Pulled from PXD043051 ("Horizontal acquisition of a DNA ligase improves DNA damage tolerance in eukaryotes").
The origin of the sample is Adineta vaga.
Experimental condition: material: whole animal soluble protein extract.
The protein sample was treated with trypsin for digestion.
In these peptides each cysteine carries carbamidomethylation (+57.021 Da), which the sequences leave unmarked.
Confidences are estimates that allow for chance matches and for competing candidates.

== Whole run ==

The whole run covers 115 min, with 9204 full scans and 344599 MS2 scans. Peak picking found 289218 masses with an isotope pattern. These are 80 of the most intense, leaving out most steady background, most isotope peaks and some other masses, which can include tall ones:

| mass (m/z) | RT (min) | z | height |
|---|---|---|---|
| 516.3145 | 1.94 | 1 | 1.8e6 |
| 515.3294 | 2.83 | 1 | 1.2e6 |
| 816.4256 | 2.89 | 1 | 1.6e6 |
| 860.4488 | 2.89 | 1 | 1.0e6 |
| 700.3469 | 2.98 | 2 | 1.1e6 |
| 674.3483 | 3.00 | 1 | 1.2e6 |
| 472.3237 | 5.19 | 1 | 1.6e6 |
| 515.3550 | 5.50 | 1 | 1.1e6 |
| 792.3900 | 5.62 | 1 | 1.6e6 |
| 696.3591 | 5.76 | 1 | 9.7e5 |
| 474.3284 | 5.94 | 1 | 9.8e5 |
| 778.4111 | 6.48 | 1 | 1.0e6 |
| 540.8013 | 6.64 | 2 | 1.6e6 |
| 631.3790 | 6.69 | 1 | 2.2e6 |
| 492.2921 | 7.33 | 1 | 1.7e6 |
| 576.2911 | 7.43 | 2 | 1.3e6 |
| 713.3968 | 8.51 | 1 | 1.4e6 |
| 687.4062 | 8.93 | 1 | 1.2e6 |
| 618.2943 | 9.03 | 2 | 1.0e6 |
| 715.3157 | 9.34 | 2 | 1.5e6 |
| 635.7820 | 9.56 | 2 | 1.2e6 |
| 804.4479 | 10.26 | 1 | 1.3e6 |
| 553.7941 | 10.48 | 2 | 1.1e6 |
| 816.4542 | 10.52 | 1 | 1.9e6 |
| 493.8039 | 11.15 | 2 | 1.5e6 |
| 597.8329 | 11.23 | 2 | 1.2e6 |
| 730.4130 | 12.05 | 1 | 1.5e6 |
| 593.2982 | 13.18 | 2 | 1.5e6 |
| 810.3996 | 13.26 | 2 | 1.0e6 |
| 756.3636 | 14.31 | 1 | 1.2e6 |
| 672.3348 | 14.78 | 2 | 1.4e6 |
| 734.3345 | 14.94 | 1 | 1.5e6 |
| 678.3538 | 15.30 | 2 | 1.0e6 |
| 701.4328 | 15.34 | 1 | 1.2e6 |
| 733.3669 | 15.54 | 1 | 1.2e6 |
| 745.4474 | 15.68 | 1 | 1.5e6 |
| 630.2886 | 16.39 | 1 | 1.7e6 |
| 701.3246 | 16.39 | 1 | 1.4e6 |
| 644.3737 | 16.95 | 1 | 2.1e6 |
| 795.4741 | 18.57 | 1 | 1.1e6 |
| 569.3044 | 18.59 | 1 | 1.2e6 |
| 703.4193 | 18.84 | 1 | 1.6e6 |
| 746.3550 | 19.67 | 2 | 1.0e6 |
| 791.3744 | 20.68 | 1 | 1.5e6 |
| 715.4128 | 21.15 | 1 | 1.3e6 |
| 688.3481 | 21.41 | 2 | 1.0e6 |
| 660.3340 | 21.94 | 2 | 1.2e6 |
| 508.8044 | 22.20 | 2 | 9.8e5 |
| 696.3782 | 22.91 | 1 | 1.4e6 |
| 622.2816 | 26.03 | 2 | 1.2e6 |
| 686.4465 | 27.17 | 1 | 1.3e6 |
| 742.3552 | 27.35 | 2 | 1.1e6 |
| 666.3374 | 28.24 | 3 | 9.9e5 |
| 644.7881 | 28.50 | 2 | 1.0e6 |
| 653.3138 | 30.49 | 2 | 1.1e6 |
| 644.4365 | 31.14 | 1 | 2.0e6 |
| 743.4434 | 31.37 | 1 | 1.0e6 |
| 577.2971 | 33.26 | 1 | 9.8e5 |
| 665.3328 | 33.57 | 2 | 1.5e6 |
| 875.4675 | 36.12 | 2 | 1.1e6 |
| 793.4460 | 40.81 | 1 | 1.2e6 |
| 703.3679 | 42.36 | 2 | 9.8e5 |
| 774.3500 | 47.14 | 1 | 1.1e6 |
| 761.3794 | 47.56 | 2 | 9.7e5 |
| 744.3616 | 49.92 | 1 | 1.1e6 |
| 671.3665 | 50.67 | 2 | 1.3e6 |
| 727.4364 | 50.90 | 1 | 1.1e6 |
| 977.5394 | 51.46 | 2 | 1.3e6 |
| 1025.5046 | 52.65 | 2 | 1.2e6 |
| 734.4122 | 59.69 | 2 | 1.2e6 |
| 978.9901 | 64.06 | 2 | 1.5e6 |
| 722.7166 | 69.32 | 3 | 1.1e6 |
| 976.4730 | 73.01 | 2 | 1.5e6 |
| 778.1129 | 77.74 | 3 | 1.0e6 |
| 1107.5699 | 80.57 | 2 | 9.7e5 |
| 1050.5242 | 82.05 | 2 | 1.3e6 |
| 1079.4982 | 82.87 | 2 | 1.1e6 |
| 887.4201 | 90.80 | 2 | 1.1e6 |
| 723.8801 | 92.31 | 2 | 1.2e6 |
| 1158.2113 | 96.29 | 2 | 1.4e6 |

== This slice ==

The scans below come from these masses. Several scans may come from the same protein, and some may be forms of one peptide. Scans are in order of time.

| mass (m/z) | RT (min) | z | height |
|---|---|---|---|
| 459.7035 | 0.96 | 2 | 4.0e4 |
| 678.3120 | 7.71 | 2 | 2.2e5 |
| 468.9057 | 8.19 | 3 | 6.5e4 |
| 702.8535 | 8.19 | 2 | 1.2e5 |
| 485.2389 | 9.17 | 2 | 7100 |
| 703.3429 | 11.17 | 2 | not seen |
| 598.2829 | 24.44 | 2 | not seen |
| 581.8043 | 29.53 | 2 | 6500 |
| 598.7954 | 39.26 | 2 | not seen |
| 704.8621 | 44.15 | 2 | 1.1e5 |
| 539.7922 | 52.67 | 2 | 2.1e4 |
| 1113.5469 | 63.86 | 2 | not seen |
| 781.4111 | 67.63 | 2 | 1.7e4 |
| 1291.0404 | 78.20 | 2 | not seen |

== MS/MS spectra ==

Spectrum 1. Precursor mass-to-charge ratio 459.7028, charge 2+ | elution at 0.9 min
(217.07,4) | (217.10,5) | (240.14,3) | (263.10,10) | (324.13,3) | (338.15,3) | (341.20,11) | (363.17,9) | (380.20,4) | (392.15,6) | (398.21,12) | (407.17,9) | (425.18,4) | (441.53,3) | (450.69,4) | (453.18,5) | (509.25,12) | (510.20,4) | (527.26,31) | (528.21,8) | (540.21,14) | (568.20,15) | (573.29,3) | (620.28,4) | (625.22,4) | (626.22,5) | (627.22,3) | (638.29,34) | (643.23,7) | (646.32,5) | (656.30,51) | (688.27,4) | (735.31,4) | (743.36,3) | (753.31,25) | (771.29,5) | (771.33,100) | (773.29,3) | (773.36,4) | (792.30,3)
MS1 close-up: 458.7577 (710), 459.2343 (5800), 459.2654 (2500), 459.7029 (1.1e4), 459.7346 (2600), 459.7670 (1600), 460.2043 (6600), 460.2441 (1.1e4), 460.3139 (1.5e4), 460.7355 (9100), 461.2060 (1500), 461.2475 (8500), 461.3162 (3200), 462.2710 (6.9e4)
Likeliest peptide: FDEEGHGK
How sure: 0.99
Ion assignments:
b2	263.10
int(EGH)	324.13
y3	341.20
y4-H2O	380.20
b3	392.15
y4	398.21
prec-H2O^2	450.69
y5-H2O	509.25
y5	527.26
y6-H2O	638.29
y6	656.30
y7-H2O	753.31
y7	771.33

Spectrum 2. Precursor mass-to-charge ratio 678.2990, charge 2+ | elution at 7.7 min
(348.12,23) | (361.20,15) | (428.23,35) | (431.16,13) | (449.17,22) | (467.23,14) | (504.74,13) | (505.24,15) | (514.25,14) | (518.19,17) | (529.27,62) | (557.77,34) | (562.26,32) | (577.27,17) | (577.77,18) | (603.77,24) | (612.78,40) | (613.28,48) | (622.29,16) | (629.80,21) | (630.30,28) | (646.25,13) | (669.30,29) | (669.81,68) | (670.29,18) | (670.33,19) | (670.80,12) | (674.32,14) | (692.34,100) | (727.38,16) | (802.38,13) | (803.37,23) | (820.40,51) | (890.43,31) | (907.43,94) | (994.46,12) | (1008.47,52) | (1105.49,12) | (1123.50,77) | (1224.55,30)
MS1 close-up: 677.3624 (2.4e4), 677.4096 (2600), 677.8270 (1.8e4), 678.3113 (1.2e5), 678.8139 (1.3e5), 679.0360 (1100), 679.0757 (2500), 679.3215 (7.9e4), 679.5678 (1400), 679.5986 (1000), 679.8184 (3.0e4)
Likeliest peptide: MTDTSQYTGSHK
How sure: 0.99
Ion assignments:
b3	348.12
y4	428.23
b4-H2O	431.16
b4	449.17
y9^2	504.74
y9^2+i	505.24
b5-H2O	518.19
y5	529.27
y10^2	562.26
y11-H2O^2	603.77
y11^2	612.78
y11^2+i	613.28
b6-H2O	646.25
prec-H2O^2	669.30
y6	692.34
y7-H2O	802.38
y7-NH3	803.37
y7	820.40
y8	907.43
y9	1008.47
y10-H2O	1105.49
y10	1123.50
y11	1224.55

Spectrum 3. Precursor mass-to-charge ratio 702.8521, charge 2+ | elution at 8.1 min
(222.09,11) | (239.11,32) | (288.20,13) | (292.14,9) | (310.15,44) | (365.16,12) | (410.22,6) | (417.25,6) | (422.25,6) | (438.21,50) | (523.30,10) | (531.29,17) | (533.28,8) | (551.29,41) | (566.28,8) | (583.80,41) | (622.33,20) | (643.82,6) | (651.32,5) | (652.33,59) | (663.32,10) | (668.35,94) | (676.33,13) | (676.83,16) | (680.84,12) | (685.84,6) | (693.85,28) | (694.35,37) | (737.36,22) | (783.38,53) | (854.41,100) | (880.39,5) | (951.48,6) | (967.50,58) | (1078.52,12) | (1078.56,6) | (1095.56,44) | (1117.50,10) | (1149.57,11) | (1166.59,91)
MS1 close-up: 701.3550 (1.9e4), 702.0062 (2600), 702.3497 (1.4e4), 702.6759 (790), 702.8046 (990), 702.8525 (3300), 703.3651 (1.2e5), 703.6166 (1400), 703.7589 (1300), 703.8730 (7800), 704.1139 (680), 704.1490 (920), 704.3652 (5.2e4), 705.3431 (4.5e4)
Likeliest peptide: THAQLADHNELR
How sure: 0.99
Ion assignments:
b2	239.11
y2	288.20
b3-H2O	292.14
b3	310.15
a4	410.22
y3	417.25
b4	438.21
a5	523.30
y4	531.29
b5-H2O	533.28
b5	551.29
y10^2	583.80
b6	622.33
y11-NH3^2	643.82
y5-NH3	651.32
y11^2	652.33
y5	668.35
prec-H2O^2	693.85
prec-NH3^2	694.35
b7	737.36
y6	783.38
y7	854.41
y8	967.50
y9-NH3	1078.52
y9	1095.56
b10	1117.50
y10-NH3	1149.57
y10	1166.59

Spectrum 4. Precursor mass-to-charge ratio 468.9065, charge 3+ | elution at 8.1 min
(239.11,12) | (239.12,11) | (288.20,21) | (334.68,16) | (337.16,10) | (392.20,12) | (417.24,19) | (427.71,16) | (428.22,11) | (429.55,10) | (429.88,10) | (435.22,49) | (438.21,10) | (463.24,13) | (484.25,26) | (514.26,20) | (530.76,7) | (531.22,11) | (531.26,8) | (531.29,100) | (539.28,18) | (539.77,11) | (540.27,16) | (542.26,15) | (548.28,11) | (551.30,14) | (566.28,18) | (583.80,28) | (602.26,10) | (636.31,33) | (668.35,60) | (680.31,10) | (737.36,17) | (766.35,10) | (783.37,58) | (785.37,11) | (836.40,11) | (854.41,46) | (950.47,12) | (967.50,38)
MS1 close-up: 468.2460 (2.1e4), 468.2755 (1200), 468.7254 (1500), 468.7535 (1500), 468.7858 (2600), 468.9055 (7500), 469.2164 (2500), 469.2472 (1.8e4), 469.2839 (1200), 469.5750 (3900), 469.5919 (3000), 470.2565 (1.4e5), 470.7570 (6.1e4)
Same neutral mass as scan 3, in a different charge state and at about the same time. Shared peaks include that scan's y2, y3, y4, y5, y6, y7, y8 and y10^2.
Likeliest peptide: THAQLADHNELR
How sure: 0.99
Ion assignments:
y2	288.20
y5^2	334.68
int(HAQ)	337.16
y6^2	392.20
y3	417.24
y7^2	427.71
int(QLAD)	428.22
y11^3	435.22
b4	438.21
y8^2	484.25
y4-NH3	514.26
y4	531.29
y9-H2O^2	539.28
y9-NH3^2	539.77
y9^2	548.28
b5	551.30
y10^2	583.80
y5	668.35
b7	737.36
y6-NH3	766.35
y6	783.37
y7-H2O	836.40
y7	854.41
y8-NH3	950.47
y8	967.50

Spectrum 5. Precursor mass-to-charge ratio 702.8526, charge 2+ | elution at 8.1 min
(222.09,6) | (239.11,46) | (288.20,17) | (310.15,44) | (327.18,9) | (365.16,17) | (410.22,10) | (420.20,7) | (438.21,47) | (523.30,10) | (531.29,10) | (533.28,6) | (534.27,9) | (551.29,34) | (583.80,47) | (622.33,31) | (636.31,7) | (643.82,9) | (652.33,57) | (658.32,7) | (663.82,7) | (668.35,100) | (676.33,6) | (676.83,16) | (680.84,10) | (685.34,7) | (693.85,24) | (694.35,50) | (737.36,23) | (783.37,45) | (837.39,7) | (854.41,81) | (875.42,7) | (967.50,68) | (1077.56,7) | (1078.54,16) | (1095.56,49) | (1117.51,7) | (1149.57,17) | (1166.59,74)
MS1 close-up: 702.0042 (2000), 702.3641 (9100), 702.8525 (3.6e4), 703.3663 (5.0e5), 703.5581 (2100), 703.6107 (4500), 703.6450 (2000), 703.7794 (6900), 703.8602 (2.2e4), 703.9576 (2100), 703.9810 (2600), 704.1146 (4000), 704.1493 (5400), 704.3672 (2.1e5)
Same precursor as scan 3 and at about the same time. Recurring here: scan 3's y5, y6, y7, y8, y9, y10, y10^2 and y11^2.
Likeliest peptide: THAQLADHNELR
How sure: 0.99
Ion assignments:
b2	239.11
y2	288.20
b3	310.15
a4	410.22
b4-H2O	420.20
b4	438.21
a5	523.30
y4	531.29
b5-H2O	533.28
b5-NH3	534.27
b5	551.29
y10^2	583.80
b6	622.33
y11^2	652.33
y5	668.35
prec-H2O^2	693.85
prec-NH3^2	694.35
b7	737.36
y6	783.37
y7-NH3	837.39
y7	854.41
y8	967.50
y9-NH3	1078.54
y9	1095.56
b10	1117.51
y10-NH3	1149.57
y10	1166.59

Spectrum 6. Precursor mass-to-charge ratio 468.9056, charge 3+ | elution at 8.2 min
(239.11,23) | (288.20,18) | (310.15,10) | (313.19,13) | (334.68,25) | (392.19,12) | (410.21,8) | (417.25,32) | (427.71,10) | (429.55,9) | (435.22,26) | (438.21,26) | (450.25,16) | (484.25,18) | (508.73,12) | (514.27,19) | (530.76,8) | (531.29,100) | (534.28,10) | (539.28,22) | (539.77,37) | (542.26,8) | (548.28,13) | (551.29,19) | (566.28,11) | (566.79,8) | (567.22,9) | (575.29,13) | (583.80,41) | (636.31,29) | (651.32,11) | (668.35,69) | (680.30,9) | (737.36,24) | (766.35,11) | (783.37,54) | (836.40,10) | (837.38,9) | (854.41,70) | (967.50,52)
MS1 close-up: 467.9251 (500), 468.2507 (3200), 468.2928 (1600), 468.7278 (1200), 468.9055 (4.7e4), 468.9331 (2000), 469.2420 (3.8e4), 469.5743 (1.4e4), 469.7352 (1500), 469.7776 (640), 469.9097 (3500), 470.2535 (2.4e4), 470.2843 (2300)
The same precursor as scan 4 and at about the same time. Recurring here: that scan's y6^2, y7, y7^2, y8, y8^2, y9^2, y10^2 and y11^3.
Likeliest peptide: THAQLADHNELR
How sure: 0.99
Ion assignments:
b2	239.11
y2	288.20
b3	310.15
int(AQL)	313.19
y5^2	334.68
y6^2	392.19
y3	417.25
y7^2	427.71
y11^3	435.22
b4	438.21
int(HAQL)	450.25
y8^2	484.25
y4	531.29
y9-H2O^2	539.28
y9-NH3^2	539.77
y9^2	548.28
b5	551.29
y10-NH3^2	575.29
y10^2	583.80
y5-NH3	651.32
y5	668.35
b7	737.36
y6-NH3	766.35
y6	783.37
y7-H2O	836.40
y7-NH3	837.38
y7	854.41
y8	967.50

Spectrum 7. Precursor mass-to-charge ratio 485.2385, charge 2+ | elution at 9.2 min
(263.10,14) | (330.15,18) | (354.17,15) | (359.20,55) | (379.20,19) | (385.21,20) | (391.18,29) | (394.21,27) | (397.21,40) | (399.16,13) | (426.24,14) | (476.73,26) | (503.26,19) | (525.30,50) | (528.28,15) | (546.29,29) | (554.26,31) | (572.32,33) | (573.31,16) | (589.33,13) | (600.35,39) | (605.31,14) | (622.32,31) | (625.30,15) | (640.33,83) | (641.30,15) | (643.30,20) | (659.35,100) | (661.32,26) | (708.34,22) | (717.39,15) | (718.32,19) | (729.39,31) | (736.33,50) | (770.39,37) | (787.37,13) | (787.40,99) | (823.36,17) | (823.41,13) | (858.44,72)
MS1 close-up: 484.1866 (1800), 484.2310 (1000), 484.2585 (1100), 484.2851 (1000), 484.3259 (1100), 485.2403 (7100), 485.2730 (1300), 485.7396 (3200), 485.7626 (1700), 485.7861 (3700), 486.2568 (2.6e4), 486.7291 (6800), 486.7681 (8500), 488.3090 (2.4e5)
Likeliest peptide: [Gln->pyro-Glu]-QAFDKYSK
How sure: 0.99
Ion assignments:
int(FD)	263.10
b3	330.15
y3-H2O	379.20
y6^2	394.21
y3	397.21
prec-NH3^2	476.73
y4	525.30
int(FDKY)	554.26
y5-H2O	622.32
y5	640.33
a6	708.34
b6-H2O	718.32
b6	736.33
y6	787.40
b7	823.36
y7	858.44

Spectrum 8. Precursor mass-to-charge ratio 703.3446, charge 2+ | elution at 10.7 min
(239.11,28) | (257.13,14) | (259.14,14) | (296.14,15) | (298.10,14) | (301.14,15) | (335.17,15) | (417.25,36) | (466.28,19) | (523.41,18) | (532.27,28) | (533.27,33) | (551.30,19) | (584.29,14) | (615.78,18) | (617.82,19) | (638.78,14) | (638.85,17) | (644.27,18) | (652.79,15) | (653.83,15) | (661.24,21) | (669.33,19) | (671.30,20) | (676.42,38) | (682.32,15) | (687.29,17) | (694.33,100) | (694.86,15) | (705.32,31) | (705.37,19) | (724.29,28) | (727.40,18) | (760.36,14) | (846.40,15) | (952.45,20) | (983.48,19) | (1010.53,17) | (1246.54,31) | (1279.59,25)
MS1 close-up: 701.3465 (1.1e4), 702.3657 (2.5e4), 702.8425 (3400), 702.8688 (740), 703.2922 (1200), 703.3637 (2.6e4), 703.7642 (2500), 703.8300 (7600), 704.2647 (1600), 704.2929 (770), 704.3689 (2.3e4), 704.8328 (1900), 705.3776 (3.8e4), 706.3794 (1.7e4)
Likeliest peptide: THAQLADHN[Deamidated]ELR
How sure: 0.35
Other contenders: something else (confidence 0.65)
Ion assignments:
b2	239.11
y3	417.25
y4	532.27
b5-H2O	533.27
b5	551.30
y10^2	584.29
y5	669.33
prec-H2O^2	694.33

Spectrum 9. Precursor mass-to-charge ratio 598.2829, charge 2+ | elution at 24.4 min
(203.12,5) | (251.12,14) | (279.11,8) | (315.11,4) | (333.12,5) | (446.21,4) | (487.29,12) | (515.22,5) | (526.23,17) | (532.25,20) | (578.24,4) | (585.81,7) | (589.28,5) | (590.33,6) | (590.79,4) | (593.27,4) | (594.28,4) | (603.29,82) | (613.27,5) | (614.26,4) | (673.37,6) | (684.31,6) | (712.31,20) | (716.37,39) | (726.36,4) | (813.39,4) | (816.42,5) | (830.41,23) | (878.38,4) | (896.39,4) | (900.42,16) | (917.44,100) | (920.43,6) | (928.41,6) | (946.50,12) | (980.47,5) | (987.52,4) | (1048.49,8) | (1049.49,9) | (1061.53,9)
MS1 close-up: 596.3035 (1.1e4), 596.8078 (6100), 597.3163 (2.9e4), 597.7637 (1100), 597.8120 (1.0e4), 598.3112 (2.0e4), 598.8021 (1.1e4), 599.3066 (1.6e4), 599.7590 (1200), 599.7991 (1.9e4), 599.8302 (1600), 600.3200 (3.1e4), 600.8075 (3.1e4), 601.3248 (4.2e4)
Likeliest peptide: unidentified

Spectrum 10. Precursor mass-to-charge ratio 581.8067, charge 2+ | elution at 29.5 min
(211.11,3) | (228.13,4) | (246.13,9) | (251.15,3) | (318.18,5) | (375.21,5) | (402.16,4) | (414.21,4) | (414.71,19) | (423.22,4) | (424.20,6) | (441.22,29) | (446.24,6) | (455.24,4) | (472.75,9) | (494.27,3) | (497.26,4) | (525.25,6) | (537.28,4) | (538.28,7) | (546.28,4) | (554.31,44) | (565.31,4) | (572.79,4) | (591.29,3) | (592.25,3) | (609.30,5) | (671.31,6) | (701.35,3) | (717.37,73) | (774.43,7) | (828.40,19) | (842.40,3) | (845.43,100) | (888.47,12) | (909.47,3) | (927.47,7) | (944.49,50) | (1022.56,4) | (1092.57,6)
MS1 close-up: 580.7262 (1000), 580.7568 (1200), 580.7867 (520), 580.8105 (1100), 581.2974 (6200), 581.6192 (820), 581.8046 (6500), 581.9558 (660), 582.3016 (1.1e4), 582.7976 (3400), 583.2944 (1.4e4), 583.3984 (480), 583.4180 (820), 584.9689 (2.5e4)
Likeliest peptide: AFVQYLHER
How sure: 0.99
Ion assignments:
int(VQ)	228.13
int(LH)	251.15
b3	318.18
y6-H2O^2	414.21
y6-NH3^2	414.71
y6^2	423.22
y3-NH3	424.20
y3	441.22
b4	446.24
y7^2	472.75
y4-NH3	537.28
y8^2	546.28
y4	554.31
b5-H2O	591.29
b5	609.30
y5	717.37
y6-NH3	828.40
y6	845.43
y7-NH3	927.47
y7	944.49

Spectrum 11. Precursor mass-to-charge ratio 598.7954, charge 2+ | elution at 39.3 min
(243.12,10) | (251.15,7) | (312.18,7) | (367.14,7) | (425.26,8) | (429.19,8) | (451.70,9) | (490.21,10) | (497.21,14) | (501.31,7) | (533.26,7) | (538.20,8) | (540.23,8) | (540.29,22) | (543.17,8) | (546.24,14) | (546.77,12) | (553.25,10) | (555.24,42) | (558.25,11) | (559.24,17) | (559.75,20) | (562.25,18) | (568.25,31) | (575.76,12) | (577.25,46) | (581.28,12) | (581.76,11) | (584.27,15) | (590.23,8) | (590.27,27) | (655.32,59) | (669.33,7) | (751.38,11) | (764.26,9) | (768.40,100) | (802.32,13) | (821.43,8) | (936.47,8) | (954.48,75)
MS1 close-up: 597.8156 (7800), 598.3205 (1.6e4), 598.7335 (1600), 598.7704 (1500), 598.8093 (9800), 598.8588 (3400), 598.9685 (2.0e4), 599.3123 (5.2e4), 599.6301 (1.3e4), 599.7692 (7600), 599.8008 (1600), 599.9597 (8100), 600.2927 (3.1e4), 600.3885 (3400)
Likeliest peptide: NQWLDDLHR
How sure: 0.99
Ion assignments:
y2	312.18
y3	425.26
b3	429.19
y8-NH3^2	533.26
y4	540.29
prec-NH3^2	590.27
y5	655.32
y6-NH3	751.38
y6	768.40
y7-H2O	936.47
y7	954.48

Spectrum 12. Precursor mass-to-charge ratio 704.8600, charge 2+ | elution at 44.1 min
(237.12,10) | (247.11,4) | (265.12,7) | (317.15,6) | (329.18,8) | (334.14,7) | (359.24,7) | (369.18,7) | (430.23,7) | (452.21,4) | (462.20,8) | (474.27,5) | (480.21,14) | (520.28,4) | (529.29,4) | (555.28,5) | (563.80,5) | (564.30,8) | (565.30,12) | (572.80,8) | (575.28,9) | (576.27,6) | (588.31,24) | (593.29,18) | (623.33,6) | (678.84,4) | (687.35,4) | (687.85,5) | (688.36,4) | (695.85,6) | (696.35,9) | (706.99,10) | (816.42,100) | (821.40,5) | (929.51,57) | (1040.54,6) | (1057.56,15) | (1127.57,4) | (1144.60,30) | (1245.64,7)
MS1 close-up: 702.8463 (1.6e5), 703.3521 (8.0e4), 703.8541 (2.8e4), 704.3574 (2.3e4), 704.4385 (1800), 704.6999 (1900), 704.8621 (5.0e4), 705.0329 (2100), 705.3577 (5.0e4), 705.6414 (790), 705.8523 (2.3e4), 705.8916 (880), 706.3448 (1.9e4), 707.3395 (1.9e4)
Likeliest peptide: YTSQLLDNDIAR
How sure: 0.99
Ion assignments:
a2	237.12
b2-H2O	247.11
b2	265.12
int(TSQ)	317.15
int(SQL)	329.18
b3-H2O	334.14
y3	359.24
int(TSQL)	430.23
a4	452.21
b4-H2O	462.20
y4	474.27
b4	480.21
y9-H2O^2	520.28
y9^2	529.29
y10-H2O^2	563.80
a5	565.30
y10^2	572.80
b5-H2O	575.28
b5-NH3	576.27
y5	588.31
b5	593.29
y11^2	623.33
b6-H2O	688.36
prec-H2O^2	695.85
prec-H2O^2+i	696.35
y7	816.42
b7	821.40
y8	929.51
y9-NH3	1040.54
y9	1057.56
y10-NH3	1127.57
y10	1144.60
y11	1245.64

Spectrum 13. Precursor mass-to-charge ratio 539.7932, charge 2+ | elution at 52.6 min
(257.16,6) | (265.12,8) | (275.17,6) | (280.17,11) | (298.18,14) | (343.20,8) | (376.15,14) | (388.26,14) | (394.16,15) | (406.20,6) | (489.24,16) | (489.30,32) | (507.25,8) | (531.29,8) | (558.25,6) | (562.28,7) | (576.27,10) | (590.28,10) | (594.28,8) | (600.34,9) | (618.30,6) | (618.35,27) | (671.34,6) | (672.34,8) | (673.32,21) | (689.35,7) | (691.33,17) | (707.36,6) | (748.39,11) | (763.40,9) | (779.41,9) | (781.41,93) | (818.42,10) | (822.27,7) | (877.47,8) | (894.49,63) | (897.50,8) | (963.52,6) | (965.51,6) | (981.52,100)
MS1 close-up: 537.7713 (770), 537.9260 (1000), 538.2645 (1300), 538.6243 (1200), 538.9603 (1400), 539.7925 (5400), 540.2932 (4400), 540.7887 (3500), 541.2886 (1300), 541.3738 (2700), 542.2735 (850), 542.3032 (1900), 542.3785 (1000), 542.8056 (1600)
Likeliest peptide: none found

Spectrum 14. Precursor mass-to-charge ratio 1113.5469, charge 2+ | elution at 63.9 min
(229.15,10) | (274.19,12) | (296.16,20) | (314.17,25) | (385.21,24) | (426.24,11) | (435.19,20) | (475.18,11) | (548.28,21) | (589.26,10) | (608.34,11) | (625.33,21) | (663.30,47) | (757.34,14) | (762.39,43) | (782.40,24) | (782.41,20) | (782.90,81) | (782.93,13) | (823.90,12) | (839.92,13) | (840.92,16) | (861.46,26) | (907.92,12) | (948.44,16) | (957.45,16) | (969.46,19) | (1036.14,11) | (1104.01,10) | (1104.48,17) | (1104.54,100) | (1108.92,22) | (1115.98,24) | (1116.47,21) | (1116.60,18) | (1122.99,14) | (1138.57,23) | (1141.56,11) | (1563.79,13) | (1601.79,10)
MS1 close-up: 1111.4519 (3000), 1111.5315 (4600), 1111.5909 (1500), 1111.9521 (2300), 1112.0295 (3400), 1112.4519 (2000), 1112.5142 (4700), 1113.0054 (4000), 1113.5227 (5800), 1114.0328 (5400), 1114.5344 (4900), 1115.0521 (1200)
Likeliest peptide: no reliable match

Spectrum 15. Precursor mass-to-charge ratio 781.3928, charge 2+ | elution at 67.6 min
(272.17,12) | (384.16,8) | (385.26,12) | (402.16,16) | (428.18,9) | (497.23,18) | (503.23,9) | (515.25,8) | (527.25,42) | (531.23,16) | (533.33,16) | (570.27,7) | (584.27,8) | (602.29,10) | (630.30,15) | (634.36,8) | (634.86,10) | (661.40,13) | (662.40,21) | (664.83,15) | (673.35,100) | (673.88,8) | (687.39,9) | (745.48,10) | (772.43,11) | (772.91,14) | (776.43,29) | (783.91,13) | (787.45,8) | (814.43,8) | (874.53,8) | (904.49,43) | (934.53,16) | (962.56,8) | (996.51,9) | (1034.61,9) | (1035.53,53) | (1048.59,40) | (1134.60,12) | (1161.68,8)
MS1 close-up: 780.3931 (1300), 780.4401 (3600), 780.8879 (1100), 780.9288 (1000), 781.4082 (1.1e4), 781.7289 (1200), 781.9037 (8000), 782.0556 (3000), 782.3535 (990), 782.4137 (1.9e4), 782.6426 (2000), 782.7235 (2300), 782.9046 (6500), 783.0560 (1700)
Likeliest peptide: TDPNVMQDYLLPR
How sure: 0.99
Ion assignments:
y2	272.17
y3	385.26
b4	428.18
b5	527.25
int(PNVMQ)	570.27
y5	661.40
y11-NH3^2	664.83
y11^2	673.35
y6	776.43
y7	904.49
y8	1035.53
y9	1134.60

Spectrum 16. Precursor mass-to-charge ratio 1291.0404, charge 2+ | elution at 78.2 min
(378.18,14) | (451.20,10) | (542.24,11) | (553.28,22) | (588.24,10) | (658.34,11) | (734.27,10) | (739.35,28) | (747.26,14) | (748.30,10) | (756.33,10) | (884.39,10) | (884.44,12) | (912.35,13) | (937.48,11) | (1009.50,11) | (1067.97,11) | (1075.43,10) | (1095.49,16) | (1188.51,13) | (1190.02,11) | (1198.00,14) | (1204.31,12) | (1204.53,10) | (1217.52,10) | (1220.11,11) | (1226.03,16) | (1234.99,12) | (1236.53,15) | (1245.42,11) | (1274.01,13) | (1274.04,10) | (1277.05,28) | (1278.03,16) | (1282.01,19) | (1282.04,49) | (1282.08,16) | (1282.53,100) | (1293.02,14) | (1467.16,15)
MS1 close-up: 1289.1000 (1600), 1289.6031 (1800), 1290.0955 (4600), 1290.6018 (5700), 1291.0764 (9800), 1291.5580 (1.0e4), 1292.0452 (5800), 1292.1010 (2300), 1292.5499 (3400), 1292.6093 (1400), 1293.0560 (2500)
Likeliest peptide: unassigned

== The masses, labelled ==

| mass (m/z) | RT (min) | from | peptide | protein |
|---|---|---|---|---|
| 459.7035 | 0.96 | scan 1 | FDEEGHGK | Uncharacterized protein (A0A814QR54) |
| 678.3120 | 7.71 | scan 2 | MTDTSQYTGSHK | Uncharacterized protein (A0A814QR54) |
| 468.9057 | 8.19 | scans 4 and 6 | THAQLADHNELR | Uncharacterized protein (A0A814QR54) |
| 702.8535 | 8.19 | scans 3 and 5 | THAQLADHNELR | Uncharacterized protein (A0A814QR54) |
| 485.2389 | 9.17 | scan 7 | [Gln->pyro-Glu]-QAFDKYSK | Uncharacterized protein (A0A814QR54) |
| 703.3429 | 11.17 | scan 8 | THAQLADHN[Deamidated]ELR (only a guess) | Uncharacterized protein (A0A814QR54), if the peptide is right |
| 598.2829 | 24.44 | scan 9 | not assigned | - |
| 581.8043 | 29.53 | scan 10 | AFVQYLHER | EF-hand domain-containing protein (A0A813PU81) |
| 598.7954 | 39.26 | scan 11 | NQWLDDLHR | EF-hand domain-containing protein (A0A813PU81) |
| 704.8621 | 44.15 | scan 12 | YTSQLLDNDIAR | Uncharacterized protein (A0A814QR54) |
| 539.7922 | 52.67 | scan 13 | not assigned | - |
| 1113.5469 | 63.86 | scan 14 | not assigned | - |
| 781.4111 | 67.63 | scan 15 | TDPNVMQDYLLPR | a variant or close relative of EF-hand domain-containing protein (A0A813PU81) |
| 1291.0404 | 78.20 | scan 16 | not assigned | - |

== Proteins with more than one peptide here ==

- Scans 1, 2, 3, 4, 5, 6, 7 and 12: 5 peptides of Uncharacterized protein (EDS130_LOCUS21182, A0A814QR54, Adineta ricciae). These scans cover residues 13-20, 24-35, 55-66, 140-151 and 154-161 of its 183 residues. Scan 8 may belong here too.
- Scans 10, 11 and 15: 3 peptides of EF-hand domain-containing protein (XAT740_LOCUS799, A0A813PU81, Adineta ricciae) or of its close relatives.